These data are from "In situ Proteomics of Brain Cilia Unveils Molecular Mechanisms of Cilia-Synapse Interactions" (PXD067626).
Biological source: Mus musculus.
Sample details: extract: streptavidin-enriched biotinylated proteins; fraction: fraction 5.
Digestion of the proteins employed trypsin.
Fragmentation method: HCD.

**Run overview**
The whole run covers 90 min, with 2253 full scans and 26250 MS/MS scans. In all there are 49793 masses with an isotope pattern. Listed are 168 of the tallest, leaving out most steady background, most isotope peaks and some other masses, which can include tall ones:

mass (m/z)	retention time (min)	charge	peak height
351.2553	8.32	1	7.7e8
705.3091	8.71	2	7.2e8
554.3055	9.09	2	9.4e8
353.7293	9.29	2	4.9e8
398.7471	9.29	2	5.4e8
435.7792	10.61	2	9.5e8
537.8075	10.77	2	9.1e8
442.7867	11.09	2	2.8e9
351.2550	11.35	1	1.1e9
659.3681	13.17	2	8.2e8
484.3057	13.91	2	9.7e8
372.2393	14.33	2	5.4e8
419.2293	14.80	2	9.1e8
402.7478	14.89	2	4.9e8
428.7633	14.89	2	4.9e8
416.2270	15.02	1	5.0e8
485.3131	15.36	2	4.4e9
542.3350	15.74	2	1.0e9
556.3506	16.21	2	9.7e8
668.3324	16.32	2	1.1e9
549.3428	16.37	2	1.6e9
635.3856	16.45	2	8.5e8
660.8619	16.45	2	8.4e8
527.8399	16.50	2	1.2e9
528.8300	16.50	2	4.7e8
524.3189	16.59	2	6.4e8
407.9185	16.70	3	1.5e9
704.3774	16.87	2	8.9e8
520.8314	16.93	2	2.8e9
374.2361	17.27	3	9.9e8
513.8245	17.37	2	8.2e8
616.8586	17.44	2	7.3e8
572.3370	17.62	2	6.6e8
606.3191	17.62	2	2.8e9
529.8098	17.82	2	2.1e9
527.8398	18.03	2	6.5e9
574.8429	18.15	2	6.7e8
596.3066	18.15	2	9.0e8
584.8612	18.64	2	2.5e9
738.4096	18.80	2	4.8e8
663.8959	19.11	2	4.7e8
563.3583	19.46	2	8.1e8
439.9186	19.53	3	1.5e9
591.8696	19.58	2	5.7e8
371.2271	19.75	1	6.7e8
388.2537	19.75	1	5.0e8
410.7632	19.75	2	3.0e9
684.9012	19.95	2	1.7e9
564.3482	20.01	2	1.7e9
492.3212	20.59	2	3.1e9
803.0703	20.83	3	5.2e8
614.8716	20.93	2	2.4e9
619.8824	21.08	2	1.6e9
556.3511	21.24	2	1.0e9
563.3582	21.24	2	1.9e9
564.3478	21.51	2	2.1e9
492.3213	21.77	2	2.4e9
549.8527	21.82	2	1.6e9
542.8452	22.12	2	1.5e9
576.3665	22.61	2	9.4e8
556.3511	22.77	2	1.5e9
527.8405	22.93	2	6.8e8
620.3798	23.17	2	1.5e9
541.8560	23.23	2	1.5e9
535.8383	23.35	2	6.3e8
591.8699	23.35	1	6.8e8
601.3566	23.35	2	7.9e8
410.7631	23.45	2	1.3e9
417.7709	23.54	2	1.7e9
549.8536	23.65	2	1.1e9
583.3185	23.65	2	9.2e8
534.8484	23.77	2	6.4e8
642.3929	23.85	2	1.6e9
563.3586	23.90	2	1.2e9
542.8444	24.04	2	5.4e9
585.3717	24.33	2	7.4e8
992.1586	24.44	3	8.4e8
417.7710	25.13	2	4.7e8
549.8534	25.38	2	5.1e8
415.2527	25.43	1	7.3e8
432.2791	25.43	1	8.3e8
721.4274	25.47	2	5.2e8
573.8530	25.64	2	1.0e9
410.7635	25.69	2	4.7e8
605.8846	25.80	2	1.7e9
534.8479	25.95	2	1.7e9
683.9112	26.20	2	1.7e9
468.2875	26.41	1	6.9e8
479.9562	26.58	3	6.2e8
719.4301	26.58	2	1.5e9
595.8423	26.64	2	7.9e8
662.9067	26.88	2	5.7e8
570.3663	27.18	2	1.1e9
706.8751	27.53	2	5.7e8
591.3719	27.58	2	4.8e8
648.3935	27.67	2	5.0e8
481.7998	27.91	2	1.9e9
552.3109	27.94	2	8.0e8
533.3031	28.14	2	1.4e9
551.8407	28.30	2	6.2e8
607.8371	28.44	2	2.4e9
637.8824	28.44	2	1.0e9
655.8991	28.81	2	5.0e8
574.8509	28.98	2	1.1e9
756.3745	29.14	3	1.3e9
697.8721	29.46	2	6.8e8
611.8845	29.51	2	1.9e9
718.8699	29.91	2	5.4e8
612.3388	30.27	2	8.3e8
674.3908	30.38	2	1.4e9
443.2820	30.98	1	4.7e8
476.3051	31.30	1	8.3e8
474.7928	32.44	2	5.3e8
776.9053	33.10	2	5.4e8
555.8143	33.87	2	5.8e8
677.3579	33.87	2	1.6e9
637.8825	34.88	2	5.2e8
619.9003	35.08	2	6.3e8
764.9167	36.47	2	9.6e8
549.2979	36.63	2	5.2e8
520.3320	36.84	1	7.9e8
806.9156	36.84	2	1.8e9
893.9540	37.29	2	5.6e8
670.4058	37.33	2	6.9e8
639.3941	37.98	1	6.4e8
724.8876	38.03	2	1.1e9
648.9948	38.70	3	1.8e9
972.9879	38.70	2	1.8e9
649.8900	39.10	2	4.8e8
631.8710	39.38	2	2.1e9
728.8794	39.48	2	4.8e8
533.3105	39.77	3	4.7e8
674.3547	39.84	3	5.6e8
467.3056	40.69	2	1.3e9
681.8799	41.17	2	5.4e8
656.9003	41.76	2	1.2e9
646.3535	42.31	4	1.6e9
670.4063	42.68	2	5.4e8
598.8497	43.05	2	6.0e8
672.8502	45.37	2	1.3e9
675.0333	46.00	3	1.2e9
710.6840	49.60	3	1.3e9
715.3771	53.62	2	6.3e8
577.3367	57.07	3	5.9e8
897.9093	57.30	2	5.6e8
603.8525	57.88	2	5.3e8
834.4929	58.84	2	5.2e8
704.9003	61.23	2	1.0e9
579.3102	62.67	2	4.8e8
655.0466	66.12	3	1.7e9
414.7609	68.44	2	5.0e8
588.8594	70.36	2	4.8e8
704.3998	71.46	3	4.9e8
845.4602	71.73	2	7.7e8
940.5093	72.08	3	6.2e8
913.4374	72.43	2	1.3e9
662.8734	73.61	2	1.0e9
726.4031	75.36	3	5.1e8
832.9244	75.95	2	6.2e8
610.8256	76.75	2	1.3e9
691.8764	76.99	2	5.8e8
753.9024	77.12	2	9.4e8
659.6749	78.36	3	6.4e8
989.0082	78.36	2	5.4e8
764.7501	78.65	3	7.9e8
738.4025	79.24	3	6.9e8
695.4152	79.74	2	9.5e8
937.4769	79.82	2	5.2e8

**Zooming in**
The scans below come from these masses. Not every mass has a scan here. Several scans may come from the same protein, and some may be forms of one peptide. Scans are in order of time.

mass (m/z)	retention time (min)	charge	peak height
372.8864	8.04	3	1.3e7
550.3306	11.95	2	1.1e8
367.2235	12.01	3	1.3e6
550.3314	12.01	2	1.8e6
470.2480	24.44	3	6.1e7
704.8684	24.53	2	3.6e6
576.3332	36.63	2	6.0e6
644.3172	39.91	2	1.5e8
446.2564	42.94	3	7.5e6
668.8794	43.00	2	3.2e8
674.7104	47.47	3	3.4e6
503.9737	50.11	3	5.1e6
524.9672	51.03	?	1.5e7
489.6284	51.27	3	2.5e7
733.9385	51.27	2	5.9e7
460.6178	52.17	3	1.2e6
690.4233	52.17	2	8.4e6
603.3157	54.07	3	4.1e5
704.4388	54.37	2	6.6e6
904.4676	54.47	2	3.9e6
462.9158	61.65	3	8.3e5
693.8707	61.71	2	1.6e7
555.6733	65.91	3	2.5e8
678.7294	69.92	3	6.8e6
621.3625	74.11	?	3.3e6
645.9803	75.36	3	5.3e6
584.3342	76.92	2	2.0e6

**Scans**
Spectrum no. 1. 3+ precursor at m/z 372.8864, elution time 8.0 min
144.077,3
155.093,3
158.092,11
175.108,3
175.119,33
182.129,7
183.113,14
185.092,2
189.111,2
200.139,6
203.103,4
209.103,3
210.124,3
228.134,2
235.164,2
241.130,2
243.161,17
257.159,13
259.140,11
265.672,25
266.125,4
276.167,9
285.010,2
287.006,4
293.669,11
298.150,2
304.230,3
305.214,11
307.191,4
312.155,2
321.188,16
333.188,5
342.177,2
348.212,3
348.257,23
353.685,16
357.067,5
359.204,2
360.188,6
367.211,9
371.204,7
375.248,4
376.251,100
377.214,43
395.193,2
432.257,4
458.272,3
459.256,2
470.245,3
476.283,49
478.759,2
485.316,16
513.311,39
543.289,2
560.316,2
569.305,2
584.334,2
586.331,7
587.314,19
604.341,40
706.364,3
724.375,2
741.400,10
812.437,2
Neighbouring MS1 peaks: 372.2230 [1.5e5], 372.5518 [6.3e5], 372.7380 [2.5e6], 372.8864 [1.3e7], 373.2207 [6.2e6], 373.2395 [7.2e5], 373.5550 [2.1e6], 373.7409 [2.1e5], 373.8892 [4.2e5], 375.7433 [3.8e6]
Fragment ions:
175.119: y1
276.167: y2
377.214: y3
189.111: y3 2+
476.283: y4
604.341: y5
741.400: y6
371.204: y6 2+
376.251: b1
513.311: b2
257.159: b2 2+
321.188: b3 2+
158.092: y1-NH3
259.140: y2-NH3
359.204: y3-H2O
360.188: y3-NH3
458.272: y4-H2O
459.256: y4-NH3
586.331: y5-H2O
587.314: y5-NH3
293.669: y5-H2O 2+
724.375: y6-NH3
348.257: a1
485.316: a2
367.211: parent-NH3 3+
175.108: int TT-CO
185.092: int TT-H2O
200.139: int QV-CO
203.103: int TT
228.134: int QV
266.125: int HQ
305.214: intact tag
Best match: (+304.21)-AHQVTTR - 0.99

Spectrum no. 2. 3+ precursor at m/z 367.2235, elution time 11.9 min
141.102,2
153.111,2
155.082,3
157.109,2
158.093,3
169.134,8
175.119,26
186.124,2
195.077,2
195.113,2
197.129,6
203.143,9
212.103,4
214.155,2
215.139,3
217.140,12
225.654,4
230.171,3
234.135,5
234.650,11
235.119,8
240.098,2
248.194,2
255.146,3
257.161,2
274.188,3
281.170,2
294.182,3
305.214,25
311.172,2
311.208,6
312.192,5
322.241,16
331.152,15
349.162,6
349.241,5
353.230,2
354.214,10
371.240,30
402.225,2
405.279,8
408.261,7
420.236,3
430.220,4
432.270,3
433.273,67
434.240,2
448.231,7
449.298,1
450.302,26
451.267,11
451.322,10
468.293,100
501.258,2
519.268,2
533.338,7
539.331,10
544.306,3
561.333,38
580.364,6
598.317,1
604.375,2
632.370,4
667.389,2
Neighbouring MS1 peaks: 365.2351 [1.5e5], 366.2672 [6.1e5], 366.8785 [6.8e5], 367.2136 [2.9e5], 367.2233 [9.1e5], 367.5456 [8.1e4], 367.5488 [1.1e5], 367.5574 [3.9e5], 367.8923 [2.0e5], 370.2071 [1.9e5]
Fragment ions:
175.119: y1
274.188: y2
371.240: y3
186.124: y3 2+
468.293: y4
234.650: y4 2+
539.331: y5
667.389: y6
433.273: b1
561.333: b2
632.370: b3
157.109: y1-H2O
158.093: y1-NH3
257.161: y2-NH3
353.230: y3-H2O
354.214: y3-NH3
451.267: y4-NH3
544.306: b2-NH3
405.279: a1
533.338: a2
604.375: a3
169.134: int PV-CO
195.113: int PP
197.129: int PV
294.182: int PPV
305.214: intact tag
Best match: (+304.21)-QQAPPVR - 0.99

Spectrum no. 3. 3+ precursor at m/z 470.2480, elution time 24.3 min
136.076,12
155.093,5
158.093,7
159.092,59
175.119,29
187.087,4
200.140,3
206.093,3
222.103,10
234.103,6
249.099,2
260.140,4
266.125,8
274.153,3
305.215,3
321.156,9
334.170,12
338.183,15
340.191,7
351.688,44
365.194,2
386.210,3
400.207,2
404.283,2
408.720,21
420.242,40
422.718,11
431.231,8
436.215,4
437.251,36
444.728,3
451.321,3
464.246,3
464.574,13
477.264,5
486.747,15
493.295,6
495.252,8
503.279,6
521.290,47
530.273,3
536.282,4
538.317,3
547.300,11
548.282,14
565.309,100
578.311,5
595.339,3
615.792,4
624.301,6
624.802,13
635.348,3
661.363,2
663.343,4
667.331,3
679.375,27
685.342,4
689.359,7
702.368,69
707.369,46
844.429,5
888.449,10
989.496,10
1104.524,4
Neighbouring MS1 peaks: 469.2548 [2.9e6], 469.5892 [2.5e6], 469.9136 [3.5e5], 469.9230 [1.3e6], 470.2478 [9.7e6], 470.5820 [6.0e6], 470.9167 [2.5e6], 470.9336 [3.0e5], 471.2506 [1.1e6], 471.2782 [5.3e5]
Fragment ions:
175.119: y1
338.183: y2
437.251: y3
565.309: y4
702.368: y5
351.688: y5 2+
888.449: y6
444.728: y6 2+
989.496: y7
495.252: y7 2+
420.242: b1
521.290: b2
707.369: b3
844.429: b4
422.718: b4 2+
486.747: b5 2+
536.282: b6 2+
158.093: y1-NH3
321.156: y2-NH3
547.300: y4-H2O
548.282: y4-NH3
685.342: y5-NH3
436.215: y6-NH3 2+
503.279: b2-H2O
689.359: b3-H2O
493.295: a2
679.375: a3
464.246: parent-H2O 3+
464.574: parent-NH3 3+
266.125: int HQ
365.194: int HQV
136.076: immonium Y
159.092: immonium W
305.215: intact tag
Best match: (+304.21)-DTWHQVYR - 0.99

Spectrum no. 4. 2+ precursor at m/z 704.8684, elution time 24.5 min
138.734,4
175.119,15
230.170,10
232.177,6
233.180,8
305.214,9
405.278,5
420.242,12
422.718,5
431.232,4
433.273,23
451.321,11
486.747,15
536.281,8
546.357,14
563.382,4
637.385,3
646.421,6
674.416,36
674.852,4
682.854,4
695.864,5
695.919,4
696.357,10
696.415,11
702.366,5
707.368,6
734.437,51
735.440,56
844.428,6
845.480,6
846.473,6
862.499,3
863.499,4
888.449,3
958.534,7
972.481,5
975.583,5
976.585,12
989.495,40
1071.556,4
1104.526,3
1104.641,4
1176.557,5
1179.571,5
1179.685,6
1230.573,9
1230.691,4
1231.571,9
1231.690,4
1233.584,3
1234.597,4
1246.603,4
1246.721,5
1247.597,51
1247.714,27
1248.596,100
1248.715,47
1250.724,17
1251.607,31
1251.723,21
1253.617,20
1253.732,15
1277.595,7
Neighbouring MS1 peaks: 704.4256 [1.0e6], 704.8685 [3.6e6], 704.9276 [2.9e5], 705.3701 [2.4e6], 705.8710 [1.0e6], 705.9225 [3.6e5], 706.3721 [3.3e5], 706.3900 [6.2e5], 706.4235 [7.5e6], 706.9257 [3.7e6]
The same neutral mass as scan 3, in a different charge state and at about the same time. Recurring here: scan 3's b4, b4 2+, b5 2+, b6 2+, y1, y5, y6 and y7.
Fragment ions:
175.119: y1
702.366: y5
888.449: y6
989.495: y7
420.242: b1
707.368: b3
844.428: b4
422.718: b4 2+
972.481: b5
486.747: b5 2+
1071.556: b6
536.281: b6 2+
695.864: parent-H2O 2+
696.357: parent-NH3 2+
305.214: intact tag
Best match: (+304.21)-DTWHQVYR - 0.99

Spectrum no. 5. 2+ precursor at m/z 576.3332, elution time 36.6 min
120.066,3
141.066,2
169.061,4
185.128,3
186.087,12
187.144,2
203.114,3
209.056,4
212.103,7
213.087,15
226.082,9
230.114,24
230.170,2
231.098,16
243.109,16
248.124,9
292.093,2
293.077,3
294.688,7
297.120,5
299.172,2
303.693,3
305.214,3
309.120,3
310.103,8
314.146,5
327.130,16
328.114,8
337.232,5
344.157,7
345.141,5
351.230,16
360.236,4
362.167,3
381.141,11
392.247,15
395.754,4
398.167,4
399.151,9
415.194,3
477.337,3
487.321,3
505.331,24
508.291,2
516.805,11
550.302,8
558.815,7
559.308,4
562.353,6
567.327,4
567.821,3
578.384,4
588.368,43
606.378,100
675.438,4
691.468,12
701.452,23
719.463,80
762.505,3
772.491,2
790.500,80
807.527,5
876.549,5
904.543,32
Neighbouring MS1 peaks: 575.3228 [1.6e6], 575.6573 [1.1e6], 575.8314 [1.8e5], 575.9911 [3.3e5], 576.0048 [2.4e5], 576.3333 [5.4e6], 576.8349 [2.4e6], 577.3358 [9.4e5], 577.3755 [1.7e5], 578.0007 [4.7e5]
Fragment ions:
120.066: y1
248.124: y2
362.167: y3
392.247: b1
505.331: b2
606.378: b3
719.463: b4
790.500: b5
904.543: b6
230.114: y2-H2O
231.098: y2-NH3
344.157: y3-H2O
345.141: y3-NH3
415.194: y4-H2O
487.321: b2-H2O
588.368: b3-H2O
701.452: b4-H2O
772.491: b5-H2O
477.337: a2
578.384: a3
691.468: a4
762.505: a5
876.549: a6
567.327: parent-H2O 2+
567.821: parent-NH3 2+
185.128: int IA
186.087: int AN
243.109: int NQ
299.172: int IAN
314.146: int ANQ
305.214: intact tag
Best match: (+304.21)-SITIANQT - 0.99

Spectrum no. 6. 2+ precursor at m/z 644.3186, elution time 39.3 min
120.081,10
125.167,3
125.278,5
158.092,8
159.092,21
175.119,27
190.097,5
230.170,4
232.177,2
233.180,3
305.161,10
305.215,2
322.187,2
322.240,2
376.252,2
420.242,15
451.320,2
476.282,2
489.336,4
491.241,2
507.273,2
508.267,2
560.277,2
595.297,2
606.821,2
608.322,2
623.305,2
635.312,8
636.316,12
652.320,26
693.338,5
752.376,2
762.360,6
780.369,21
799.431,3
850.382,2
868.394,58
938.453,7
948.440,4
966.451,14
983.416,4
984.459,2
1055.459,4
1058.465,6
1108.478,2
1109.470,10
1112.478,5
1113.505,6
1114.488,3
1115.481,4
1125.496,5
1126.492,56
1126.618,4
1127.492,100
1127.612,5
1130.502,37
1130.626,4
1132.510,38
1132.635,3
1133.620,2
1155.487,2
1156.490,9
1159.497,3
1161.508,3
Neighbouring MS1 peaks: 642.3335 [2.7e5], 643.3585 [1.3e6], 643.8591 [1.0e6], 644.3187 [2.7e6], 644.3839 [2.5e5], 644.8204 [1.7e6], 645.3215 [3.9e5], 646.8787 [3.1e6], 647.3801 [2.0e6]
Fragment ions:
175.119: y1
322.187: y2
508.267: y3
595.297: y4
652.320: y5
868.394: y7
420.242: b1
507.273: b2
636.316: b3
693.338: b4
780.369: b5
966.451: b6
158.092: y1-NH3
305.161: y2-NH3
491.241: y3-NH3
850.382: y7-H2O
762.360: b5-H2O
948.440: b6-H2O
608.322: a3
752.376: a5
938.453: a6
635.312: parent-H2O 2+
120.081: immonium F
159.092: immonium W
305.215: intact tag
Best match: (+304.21)-DSEGSWFR - 0.99

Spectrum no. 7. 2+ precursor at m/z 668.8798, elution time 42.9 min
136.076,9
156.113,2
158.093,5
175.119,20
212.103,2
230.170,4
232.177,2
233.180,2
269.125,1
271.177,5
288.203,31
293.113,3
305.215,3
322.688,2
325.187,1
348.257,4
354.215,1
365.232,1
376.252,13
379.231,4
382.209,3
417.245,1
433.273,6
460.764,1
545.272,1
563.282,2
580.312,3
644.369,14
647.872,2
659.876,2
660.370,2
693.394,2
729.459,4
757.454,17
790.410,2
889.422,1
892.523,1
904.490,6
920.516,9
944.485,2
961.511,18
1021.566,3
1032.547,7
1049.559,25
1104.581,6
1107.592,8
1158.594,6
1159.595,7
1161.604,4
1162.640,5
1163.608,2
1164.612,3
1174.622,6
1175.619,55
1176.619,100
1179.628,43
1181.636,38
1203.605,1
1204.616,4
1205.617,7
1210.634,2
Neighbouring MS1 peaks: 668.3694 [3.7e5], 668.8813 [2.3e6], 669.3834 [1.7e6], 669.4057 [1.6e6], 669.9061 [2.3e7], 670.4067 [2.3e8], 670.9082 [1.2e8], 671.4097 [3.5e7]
Fragment ions:
175.119: y1
288.203: y2
417.245: y3
580.312: y4
693.394: y5
904.490: y7
961.511: y8
376.252: b1
433.273: b2
644.369: b4
757.454: b5
920.516: b6
1049.559: b7
1162.640: b8
158.093: y1-NH3
271.177: y2-NH3
563.282: y4-NH3
790.410: y6-NH3
944.485: y8-NH3
348.257: a1
729.459: a5
892.523: a6
1021.566: a7
659.876: parent-H2O 2+
660.370: parent-NH3 2+
269.125: int GPN
325.187: int PNI
382.209: int GPNI
136.076: immonium Y
305.215: intact tag
Best match: (+304.21)-AGPNIYELR - 0.99

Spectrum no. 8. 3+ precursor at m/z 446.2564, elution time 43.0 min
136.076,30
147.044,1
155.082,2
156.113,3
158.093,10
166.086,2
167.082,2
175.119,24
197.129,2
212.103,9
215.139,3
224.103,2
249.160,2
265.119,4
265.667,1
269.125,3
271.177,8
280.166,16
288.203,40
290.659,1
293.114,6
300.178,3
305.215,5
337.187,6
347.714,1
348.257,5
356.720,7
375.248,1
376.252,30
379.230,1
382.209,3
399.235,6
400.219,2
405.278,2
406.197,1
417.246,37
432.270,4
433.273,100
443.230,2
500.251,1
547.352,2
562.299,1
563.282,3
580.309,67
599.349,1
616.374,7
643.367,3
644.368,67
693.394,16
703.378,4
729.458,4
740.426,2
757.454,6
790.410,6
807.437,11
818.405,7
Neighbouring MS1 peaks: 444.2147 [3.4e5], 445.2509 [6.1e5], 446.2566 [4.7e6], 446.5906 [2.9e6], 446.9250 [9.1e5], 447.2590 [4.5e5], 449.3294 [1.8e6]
Same neutral mass as scan 7, at another charge and at about the same time. The peaks in common include scan 7's b2, b4, b5, y1, y2, y3, y4 and y5.
Fragment ions:
175.119: y1
288.203: y2
417.246: y3
580.309: y4
290.659: y4 2+
693.394: y5
807.437: y6
376.252: b1
433.273: b2
644.368: b4
757.454: b5
158.093: y1-NH3
271.177: y2-NH3
399.235: y3-H2O
400.219: y3-NH3
562.299: y4-H2O
563.282: y4-NH3
790.410: y6-NH3
740.426: b5-NH3
348.257: a1
405.278: a2
616.374: a4
729.458: a5
155.082: int GP
212.103: int PN
265.119: int YE-CO
269.125: int GPN
293.114: int YE
382.209: int GPNI
406.197: int IYE
136.076: immonium Y
305.215: intact tag
Best match: (+304.21)-AGPNIYELR - 0.99

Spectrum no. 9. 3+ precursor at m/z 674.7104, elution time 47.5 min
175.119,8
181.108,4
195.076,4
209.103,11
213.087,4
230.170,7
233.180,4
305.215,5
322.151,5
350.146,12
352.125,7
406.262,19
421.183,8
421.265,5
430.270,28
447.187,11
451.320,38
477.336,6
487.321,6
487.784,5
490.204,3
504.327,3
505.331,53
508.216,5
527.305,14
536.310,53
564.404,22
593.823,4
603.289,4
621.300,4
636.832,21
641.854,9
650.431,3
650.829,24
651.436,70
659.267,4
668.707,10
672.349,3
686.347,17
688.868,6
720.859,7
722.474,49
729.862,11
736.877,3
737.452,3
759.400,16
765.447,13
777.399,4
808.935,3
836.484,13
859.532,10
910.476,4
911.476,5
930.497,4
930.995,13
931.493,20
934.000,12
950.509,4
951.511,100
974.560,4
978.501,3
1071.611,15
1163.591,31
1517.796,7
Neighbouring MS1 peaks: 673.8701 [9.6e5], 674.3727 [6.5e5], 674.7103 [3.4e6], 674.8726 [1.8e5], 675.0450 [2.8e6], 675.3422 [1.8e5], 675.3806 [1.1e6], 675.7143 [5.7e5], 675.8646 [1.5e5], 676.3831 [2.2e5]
Fragment ions:
451.320: y1
564.404: y2
651.436: y3
722.474: y4
859.532: y5
430.270: y5 2+
974.560: y6
487.784: y6 2+
1071.611: y7
536.310: y7 2+
593.823: y8 2+
1517.796: y11
759.400: y11 2+
808.935: y12 2+
406.262: b1
505.331: b2
765.447: b4
836.484: b5
951.511: b6
1163.591: b8
650.829: b9 2+
686.347: b10 2+
729.862: b11 2+
421.265: y5-H2O 2+
527.305: y7-H2O 2+
487.321: b2-H2O
720.859: b11-H2O 2+
777.399: b12-H2O 2+
477.336: a2
737.452: a4
668.707: parent-H2O 3+
181.108: int HA-CO
209.103: int HA
213.087: int DP
350.146: int PDH
421.183: int PDHA
447.187: int PYAD
508.216: int PDHAS
621.300: int PDHASL
659.267: int PYADPD
305.215: intact tag
Best match: (+304.21)-TVPYADPDHASLK(+304.21) - 0.99

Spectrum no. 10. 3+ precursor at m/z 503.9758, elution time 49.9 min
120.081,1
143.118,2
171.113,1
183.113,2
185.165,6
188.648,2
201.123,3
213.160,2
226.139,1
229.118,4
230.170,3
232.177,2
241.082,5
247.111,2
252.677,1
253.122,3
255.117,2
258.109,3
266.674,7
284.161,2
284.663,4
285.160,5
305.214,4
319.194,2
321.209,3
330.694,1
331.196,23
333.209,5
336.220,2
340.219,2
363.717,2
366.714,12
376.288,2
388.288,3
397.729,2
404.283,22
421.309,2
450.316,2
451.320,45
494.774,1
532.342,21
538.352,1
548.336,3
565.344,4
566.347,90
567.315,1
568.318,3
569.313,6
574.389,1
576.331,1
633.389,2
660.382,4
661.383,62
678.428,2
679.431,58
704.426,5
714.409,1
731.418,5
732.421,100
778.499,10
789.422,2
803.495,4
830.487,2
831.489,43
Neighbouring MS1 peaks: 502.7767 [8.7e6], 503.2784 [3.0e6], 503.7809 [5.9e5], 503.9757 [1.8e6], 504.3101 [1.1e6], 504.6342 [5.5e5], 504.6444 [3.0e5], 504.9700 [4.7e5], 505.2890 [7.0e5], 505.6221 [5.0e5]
Fragment ions:
451.320: y1
566.347: y2
679.431: y3
340.219: y3 2+
778.499: y4
404.283: b1
532.342: b2
661.383: b3
732.421: b4
831.489: b5
548.336: y2-H2O
714.409: b4-H2O
376.288: a1
633.389: a3
704.426: a4
803.495: a5
143.118: int AV-CO
171.113: int AV
185.165: int VL-CO
201.123: int LD-CO
213.160: int VL
229.118: int LD
258.109: int QE
305.214: intact tag
Best match: (+304.21)-VQEAVLDK(+304.21) - 0.99

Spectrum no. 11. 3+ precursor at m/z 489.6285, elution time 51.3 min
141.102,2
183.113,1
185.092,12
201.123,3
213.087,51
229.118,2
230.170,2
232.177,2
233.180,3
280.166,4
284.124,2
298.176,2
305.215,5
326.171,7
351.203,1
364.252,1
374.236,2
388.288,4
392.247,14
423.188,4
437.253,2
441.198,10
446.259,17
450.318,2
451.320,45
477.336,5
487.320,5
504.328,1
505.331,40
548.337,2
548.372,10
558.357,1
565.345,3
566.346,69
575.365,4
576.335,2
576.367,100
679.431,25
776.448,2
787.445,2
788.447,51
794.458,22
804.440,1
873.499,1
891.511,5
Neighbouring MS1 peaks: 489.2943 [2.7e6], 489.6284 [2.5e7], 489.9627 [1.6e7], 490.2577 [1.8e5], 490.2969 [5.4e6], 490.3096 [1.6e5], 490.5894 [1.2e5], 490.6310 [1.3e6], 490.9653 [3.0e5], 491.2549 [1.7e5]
Fragment ions:
451.320: y1
566.346: y2
679.431: y3
794.458: y4
891.511: y5
446.259: y5 2+
392.247: b1
505.331: b2
576.367: b3
788.447: b5
548.337: y2-H2O
776.448: y4-H2O
873.499: y5-H2O
437.253: y5-H2O 2+
487.320: b2-H2O
558.357: b3-H2O
364.252: a1
477.336: a2
548.372: a3
185.092: int PD-CO
201.123: int DL-CO
213.087: int PD
229.118: int DL
284.124: int APD
326.171: int PDL
441.198: int PDLD
305.215: intact tag
Best match: (+304.21)-SLAPDLDK(+304.21) - 0.99

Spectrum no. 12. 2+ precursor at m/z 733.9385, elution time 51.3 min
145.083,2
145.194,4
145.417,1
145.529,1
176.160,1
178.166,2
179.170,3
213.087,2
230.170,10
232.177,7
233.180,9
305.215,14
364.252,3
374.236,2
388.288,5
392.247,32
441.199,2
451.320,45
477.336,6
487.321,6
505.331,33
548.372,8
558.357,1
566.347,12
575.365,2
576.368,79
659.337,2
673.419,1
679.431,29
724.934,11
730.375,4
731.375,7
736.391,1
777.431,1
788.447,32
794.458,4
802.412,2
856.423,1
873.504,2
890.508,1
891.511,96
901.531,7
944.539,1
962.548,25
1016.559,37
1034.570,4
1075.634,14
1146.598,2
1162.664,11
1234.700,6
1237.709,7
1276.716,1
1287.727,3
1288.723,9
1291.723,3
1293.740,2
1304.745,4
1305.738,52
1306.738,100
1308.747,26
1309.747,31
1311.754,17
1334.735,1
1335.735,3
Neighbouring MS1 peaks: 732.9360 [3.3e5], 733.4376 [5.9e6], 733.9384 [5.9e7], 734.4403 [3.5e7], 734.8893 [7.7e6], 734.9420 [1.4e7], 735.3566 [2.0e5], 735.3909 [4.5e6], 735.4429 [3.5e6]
Same neutral mass as scan 11, at another charge and at about the same time. Recurring here: scan 11's b2, b3, b5, y1, y2, y3, y4 and y5.
Fragment ions:
451.320: y1
566.347: y2
679.431: y3
794.458: y4
891.511: y5
962.548: y6
1075.634: y7
392.247: b1
505.331: b2
576.368: b3
673.419: b4
788.447: b5
901.531: b6
1016.559: b7
777.431: y4-NH3
873.504: y5-H2O
944.539: y6-H2O
487.321: b2-H2O
558.357: b3-H2O
364.252: a1
477.336: a2
548.372: a3
724.934: parent-H2O 2+
213.087: int PD
441.199: int PDLD
305.215: intact tag
Best match: (+304.21)-SLAPDLDK(+304.21) - 0.99

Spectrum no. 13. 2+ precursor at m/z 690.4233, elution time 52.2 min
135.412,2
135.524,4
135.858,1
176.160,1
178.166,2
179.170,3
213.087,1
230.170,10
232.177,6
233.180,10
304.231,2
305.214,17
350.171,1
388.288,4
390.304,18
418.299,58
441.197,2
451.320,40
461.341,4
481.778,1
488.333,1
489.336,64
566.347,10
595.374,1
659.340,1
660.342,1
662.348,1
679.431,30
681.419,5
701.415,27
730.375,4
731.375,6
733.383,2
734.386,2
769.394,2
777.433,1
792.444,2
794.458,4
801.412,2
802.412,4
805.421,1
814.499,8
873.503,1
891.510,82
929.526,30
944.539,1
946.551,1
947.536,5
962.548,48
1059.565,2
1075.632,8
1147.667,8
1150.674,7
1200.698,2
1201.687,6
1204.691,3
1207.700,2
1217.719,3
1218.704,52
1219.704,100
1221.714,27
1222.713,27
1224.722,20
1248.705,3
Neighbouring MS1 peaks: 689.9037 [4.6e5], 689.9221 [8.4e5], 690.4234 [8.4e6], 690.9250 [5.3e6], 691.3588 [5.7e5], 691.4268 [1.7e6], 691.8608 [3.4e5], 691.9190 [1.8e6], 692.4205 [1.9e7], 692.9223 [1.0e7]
Relative to scan 12, this peptide measures about 87.03 Da lighter. Recurring here: scan 12's y1, y2, y3, y4, y5 and y6. Shifted by that mass: that scan's b2 to 418.299 (b1 here), b3 to 489.336 (b2 here), b5 to 701.415 (b4 here), b6 to 814.499 (b5 here), b7 to 929.526 (b6 here).
Fragment ions:
451.320: y1
566.347: y2
679.431: y3
794.458: y4
891.510: y5
962.548: y6
481.778: y6 2+
418.299: b1
489.336: b2
701.415: b4
814.499: b5
929.526: b6
777.433: y4-NH3
873.503: y5-H2O
944.539: y6-H2O
390.304: a1
461.341: a2
681.419: parent-H2O 2+
213.087: int PD
441.197: int PDLD
305.214: intact tag
Best match: (+304.21)-LAPDLDK(+304.21) - 0.99

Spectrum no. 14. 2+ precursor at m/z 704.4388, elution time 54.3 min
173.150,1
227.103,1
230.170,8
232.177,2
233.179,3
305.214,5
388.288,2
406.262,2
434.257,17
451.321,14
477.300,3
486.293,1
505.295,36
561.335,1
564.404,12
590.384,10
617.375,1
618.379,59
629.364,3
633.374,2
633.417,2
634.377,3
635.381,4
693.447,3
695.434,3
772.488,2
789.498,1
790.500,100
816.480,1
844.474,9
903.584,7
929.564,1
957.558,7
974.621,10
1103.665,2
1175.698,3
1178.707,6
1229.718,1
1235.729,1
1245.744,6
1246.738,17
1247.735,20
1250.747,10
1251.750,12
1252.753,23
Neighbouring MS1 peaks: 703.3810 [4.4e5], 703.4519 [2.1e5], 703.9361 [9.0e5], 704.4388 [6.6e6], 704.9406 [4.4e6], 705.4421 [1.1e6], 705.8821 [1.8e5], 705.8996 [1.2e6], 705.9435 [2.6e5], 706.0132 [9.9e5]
Fragment ions:
451.321: y1
564.404: y2
693.447: y3
790.500: y4
903.584: y5
974.621: y6
434.257: b1
505.295: b2
618.379: b3
844.474: b5
957.558: b6
772.488: y4-H2O
406.262: a1
477.300: a2
590.384: a3
816.480: a5
929.564: a6
695.434: parent-H2O 2+
227.103: int PE
305.214: intact tag
Best match: (+304.21)-EALPELK(+304.21) - 0.70; alternatively (+304.21)-EAIPELK(+304.21) - 0.20

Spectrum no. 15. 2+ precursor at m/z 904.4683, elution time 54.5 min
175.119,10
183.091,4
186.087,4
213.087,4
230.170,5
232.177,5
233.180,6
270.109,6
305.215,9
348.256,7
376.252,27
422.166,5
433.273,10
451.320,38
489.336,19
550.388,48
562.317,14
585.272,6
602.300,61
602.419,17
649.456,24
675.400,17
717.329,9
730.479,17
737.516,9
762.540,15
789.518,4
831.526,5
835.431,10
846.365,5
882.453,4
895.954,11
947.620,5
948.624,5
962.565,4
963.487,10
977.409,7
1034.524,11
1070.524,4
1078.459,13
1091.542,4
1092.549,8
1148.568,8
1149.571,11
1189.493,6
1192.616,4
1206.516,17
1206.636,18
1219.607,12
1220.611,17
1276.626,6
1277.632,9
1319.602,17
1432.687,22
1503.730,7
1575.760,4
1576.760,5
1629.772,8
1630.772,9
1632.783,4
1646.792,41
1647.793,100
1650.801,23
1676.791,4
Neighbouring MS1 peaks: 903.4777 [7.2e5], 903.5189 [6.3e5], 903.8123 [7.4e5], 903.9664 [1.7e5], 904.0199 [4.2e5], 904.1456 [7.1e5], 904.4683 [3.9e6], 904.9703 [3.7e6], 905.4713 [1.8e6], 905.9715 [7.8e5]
Fragment ions:
175.119: y1
602.300: y5
717.329: y6
846.365: y7
977.409: y8
1078.459: y9
1206.516: y10
1319.602: y11
1432.687: y12
376.252: b1
489.336: b2
602.419: b3
730.479: b4
831.526: b5
962.565: b6
1206.636: b8
585.272: y5-NH3
1189.493: y10-NH3
348.256: a1
895.954: parent-NH3 2+
305.215: intact tag
Best match: (+304.21)-ALLQTMEDQGNQR - 0.99

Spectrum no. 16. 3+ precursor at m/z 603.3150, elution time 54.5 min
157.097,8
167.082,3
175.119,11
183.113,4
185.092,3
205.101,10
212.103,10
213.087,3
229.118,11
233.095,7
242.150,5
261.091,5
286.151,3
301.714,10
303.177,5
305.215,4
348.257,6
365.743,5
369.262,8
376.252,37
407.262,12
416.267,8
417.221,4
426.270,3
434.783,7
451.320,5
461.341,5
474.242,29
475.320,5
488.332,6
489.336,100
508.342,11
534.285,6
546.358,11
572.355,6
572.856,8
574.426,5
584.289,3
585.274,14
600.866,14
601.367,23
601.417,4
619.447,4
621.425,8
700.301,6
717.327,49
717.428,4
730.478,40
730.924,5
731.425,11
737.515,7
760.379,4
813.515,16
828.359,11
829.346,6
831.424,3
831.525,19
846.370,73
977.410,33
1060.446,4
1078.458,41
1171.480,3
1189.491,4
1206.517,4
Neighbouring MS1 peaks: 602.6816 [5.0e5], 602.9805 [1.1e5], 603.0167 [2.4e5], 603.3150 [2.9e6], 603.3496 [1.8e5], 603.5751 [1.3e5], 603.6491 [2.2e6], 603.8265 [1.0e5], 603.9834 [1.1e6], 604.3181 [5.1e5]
Same neutral mass as scan 15, at another charge and at about the same time. Shared peaks include that scan's b4, b5, y1, y6, y7, y8, y9 and y10.
Fragment ions:
175.119: y1
303.177: y2
417.221: y3
474.242: y4
717.327: y6
846.370: y7
977.410: y8
1078.458: y9
1206.517: y10
376.252: b1
489.336: b2
730.478: b4
831.525: b5
286.151: y2-NH3
585.274: y5-NH3
700.301: y6-NH3
828.359: y7-H2O
829.346: y7-NH3
1060.446: y9-H2O
1189.491: y10-NH3
813.515: b5-H2O
348.257: a1
461.341: a2
574.426: a3
205.101: int TM-CO
233.095: int TM
242.150: int LQ
261.091: int ME
305.215: intact tag
Best match: (+304.21)-ALLQTMEDQGNQR - 0.99

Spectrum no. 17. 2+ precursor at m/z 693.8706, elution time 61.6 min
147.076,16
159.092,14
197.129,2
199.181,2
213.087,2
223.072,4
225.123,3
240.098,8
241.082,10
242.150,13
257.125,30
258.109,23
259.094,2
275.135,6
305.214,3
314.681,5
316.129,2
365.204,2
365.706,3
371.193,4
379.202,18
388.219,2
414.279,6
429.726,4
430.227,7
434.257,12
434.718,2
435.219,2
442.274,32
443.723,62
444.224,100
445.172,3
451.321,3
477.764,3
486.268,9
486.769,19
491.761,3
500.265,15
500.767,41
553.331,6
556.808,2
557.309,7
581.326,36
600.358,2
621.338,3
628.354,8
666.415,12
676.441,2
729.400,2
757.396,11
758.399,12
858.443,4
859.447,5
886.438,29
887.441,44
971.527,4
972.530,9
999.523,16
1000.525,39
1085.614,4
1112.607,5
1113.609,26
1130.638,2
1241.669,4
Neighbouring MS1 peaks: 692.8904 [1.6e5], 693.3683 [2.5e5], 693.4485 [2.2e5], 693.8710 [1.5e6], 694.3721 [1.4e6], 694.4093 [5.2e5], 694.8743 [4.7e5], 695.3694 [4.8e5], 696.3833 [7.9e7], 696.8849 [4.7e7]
Fragment ions:
147.076: y1
275.135: y2
388.219: y3
442.274: b1
628.354: b2
757.396: b3
886.438: b4
443.723: b4 2+
999.523: b5
500.265: b5 2+
1112.607: b6
556.808: b6 2+
257.125: y2-H2O
258.109: y2-NH3
371.193: y3-NH3
434.718: b4-H2O 2+
414.279: a1
600.358: a2
729.400: a3
858.443: a4
971.527: a5
445.172: int WEE
159.092: immonium W
305.214: intact tag
Best match: (+304.21)-HWEEILQQ - 0.99

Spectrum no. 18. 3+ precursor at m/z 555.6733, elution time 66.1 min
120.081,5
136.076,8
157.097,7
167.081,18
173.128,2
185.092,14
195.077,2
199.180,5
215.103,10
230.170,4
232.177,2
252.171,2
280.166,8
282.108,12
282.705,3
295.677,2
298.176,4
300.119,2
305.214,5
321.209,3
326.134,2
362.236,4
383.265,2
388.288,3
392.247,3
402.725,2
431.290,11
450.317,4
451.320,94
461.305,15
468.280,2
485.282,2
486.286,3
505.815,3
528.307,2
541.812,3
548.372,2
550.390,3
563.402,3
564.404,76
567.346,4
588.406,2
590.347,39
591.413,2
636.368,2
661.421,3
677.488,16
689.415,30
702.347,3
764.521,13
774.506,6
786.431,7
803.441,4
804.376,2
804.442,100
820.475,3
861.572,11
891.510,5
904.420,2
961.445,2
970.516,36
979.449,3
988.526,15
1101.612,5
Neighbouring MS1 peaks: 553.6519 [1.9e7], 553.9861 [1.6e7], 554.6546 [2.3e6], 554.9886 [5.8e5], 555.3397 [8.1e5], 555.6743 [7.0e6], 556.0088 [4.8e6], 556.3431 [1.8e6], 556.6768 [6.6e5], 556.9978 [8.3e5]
Fragment ions:
451.320: y1
564.404: y2
282.705: y2 2+
677.488: y3
764.521: y4
861.572: y5
431.290: y5 2+
362.236: b1
461.305: b2
590.347: b3
689.415: b4
804.442: b5
988.526: b7
1101.612: b8
786.431: b5-H2O
970.516: b7-H2O
661.421: a4
157.097: int PS-CO
167.081: int PS-H2O
185.092: int PS
215.103: int VD
280.166: int PSL-H2O
282.108: int DPS-H2O
298.176: int PSL
300.119: int DPS
305.214: intact tag
Best match: (+304.21)-GVEVDPSLIK(+304.21) - 0.99

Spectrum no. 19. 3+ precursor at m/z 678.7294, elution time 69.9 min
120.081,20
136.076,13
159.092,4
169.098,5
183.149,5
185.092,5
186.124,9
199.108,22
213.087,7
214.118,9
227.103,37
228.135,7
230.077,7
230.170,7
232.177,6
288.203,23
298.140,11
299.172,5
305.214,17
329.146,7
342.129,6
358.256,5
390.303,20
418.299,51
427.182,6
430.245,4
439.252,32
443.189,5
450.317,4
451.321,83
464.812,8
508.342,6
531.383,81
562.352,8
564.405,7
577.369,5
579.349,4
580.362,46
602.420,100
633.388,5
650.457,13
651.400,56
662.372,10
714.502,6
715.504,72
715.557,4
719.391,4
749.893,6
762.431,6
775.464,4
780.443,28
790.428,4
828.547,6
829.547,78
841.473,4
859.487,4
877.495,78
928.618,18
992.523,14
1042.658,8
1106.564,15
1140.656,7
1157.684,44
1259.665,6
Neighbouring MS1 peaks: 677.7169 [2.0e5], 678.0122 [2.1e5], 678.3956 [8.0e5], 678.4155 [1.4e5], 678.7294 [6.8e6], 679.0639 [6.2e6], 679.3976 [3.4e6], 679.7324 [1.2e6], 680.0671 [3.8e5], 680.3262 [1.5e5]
Fragment ions:
451.321: y1
580.362: y2
651.400: y3
780.443: y4
877.495: y5
439.252: y5 2+
992.523: y6
1106.564: y7
418.299: b1
531.383: b2
602.420: b3
715.504: b4
829.547: b5
928.618: b6
1042.658: b7
1157.684: b8
562.352: y2-H2O
633.388: y3-H2O
762.431: y4-H2O
859.487: y5-H2O
430.245: y5-H2O 2+
1140.656: b8-NH3
390.303: a1
185.092: int DP-CO
186.124: int NV-CO
199.108: int PE-CO
213.087: int DP
214.118: int NV
227.103: int PE
228.135: int IN
230.077: int ND
298.140: int PEA
299.172: int AIN
329.146: int VND
342.129: int DPE
427.182: int PEAE
443.189: int NVND
305.214: intact tag
Best match: (+304.21)-IIAINVNDPEAEK(+304.21) - 0.99

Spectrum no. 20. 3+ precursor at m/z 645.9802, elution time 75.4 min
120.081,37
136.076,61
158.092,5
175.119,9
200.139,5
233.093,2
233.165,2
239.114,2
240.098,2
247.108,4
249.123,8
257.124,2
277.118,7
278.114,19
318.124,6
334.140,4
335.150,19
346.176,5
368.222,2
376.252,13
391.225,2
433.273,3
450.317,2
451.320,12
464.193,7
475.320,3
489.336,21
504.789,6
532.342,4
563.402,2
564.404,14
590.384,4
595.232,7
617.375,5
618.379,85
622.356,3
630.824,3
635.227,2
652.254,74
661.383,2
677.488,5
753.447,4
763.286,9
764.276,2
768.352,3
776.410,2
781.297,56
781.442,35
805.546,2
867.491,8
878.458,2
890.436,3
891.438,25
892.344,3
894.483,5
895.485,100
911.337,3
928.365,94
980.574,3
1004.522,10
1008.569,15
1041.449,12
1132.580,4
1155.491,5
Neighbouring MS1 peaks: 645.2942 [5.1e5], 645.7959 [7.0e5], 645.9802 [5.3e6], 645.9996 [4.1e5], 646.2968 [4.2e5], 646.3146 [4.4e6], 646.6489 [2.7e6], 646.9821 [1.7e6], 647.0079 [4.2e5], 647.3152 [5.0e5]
Fragment ions:
175.119: y1
335.150: y2
464.193: y3
595.232: y4
652.254: y5
781.297: y6
928.365: y7
1041.449: y8
1155.491: y9
376.252: b1
489.336: b2
618.379: b3
781.442: b4
895.485: b5
1008.569: b6
158.092: y1-NH3
318.124: y2-NH3
635.227: y5-NH3
763.286: y6-H2O
764.276: y6-NH3
911.337: y7-NH3
878.458: b5-NH3
590.384: a3
753.447: a4
867.491: a5
980.574: a6
249.123: int FE-CO
277.118: int FE
278.114: int YN
334.140: int FEG
120.081: immonium F
136.076: immonium Y
Best match: (+304.21)-ALEYNIFEGMEC(+57.02)R - 0.99

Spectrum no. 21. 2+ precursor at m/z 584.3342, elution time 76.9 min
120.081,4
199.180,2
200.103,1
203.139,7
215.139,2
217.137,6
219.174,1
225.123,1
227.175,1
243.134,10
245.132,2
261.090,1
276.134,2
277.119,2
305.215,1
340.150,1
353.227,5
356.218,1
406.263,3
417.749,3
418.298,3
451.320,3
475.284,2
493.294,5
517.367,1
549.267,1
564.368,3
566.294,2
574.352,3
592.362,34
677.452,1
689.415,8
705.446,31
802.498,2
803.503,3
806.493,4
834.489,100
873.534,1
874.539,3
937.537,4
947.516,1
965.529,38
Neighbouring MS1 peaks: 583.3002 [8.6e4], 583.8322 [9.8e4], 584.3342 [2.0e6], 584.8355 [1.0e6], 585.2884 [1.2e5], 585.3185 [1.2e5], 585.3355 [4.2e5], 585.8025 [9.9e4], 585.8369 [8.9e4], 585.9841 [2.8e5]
Fragment ions:
203.139: y2
406.263: b1
493.294: b2
592.362: b3
705.446: b4
834.489: b5
965.529: b6
475.284: b2-H2O
574.352: b3-H2O
947.516: b6-H2O
564.368: a3
677.452: a4
806.493: a5
937.537: a6
215.139: int LE-CO
217.137: int MI-CO
225.123: int LE-H2O
243.134: int LE
245.132: int MI
261.090: int EM
305.215: intact tag
Best match: (+304.21)-TSVLEMIA - 0.99

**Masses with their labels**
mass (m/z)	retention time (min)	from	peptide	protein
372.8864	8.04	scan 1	(+304.21)-AHQVTTR	Opa1
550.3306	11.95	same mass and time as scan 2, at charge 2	(+304.21)-QQAPPVR	Dpysl2
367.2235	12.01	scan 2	(+304.21)-QQAPPVR	Dpysl2
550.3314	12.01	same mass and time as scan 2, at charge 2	(+304.21)-QQAPPVR	Dpysl2
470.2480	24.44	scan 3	(+304.21)-DTWHQVYR	Opa1
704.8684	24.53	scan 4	(+304.21)-DTWHQVYR	Opa1
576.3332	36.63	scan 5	(+304.21)-SITIANQT	Dpysl2
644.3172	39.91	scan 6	(+304.21)-DSEGSWFR	Nipsnap1
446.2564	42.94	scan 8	(+304.21)-AGPNIYELR	Nipsnap1
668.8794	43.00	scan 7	(+304.21)-AGPNIYELR	Nipsnap1
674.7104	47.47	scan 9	(+304.21)-TVPYADPDHASLK(+304.21)	Pitrm1
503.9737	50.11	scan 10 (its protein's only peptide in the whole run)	(+304.21)-VQEAVLDK(+304.21)	Golph3 (rests on one peptide)
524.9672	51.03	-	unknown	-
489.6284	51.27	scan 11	(+304.21)-SLAPDLDK(+304.21)	Opa1
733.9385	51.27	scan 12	(+304.21)-SLAPDLDK(+304.21)	Opa1
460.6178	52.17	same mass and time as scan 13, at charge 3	(+304.21)-LAPDLDK(+304.21)	Opa1
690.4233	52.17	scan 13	(+304.21)-LAPDLDK(+304.21)	Opa1
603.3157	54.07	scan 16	(+304.21)-ALLQTMEDQGNQR	Ipo5
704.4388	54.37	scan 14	(+304.21)-EALPELK(+304.21) (I or L uncertain)	Pygl (or a close relative)
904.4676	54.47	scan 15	(+304.21)-ALLQTMEDQGNQR	Ipo5
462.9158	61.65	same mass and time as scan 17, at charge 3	(+304.21)-HWEEILQQ	Opa1
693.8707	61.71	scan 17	(+304.21)-HWEEILQQ	Opa1
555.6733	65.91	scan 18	(+304.21)-GVEVDPSLIK(+304.21)	Opa1
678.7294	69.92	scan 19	(+304.21)-IIAINVNDPEAEK(+304.21)	Ppa2
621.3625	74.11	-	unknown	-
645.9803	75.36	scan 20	(+304.21)-ALEYNIFEGMEC(+57.02)R	Dpysl2
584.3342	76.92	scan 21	(+304.21)-TSVLEMIA	Opa1

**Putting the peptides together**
- Scans 1, 3, 4, 11, 12, 13, 17, 18 and 21: 7 peptides of Dynamin-like GTPase OPA1, mitochondrial (Opa1, P58281). These scans cover residues 164-171, 302-309, 536-542, 615-622 and 825-842 of its 960 residues.
- Scans 2, 5 and 20: 3 peptides of Dihydropyrimidinase-related protein 2 (Dpysl2, O08553). These scans cover residues 239-246, 428-440 and 526-532 of its 572 residues.
- Scans 6, 7 and 8: 2 peptides of Protein NipSnap homolog 1 (Nipsnap1, O55125). These scans cover residues 38-45 and 180-188 of its 284 residues.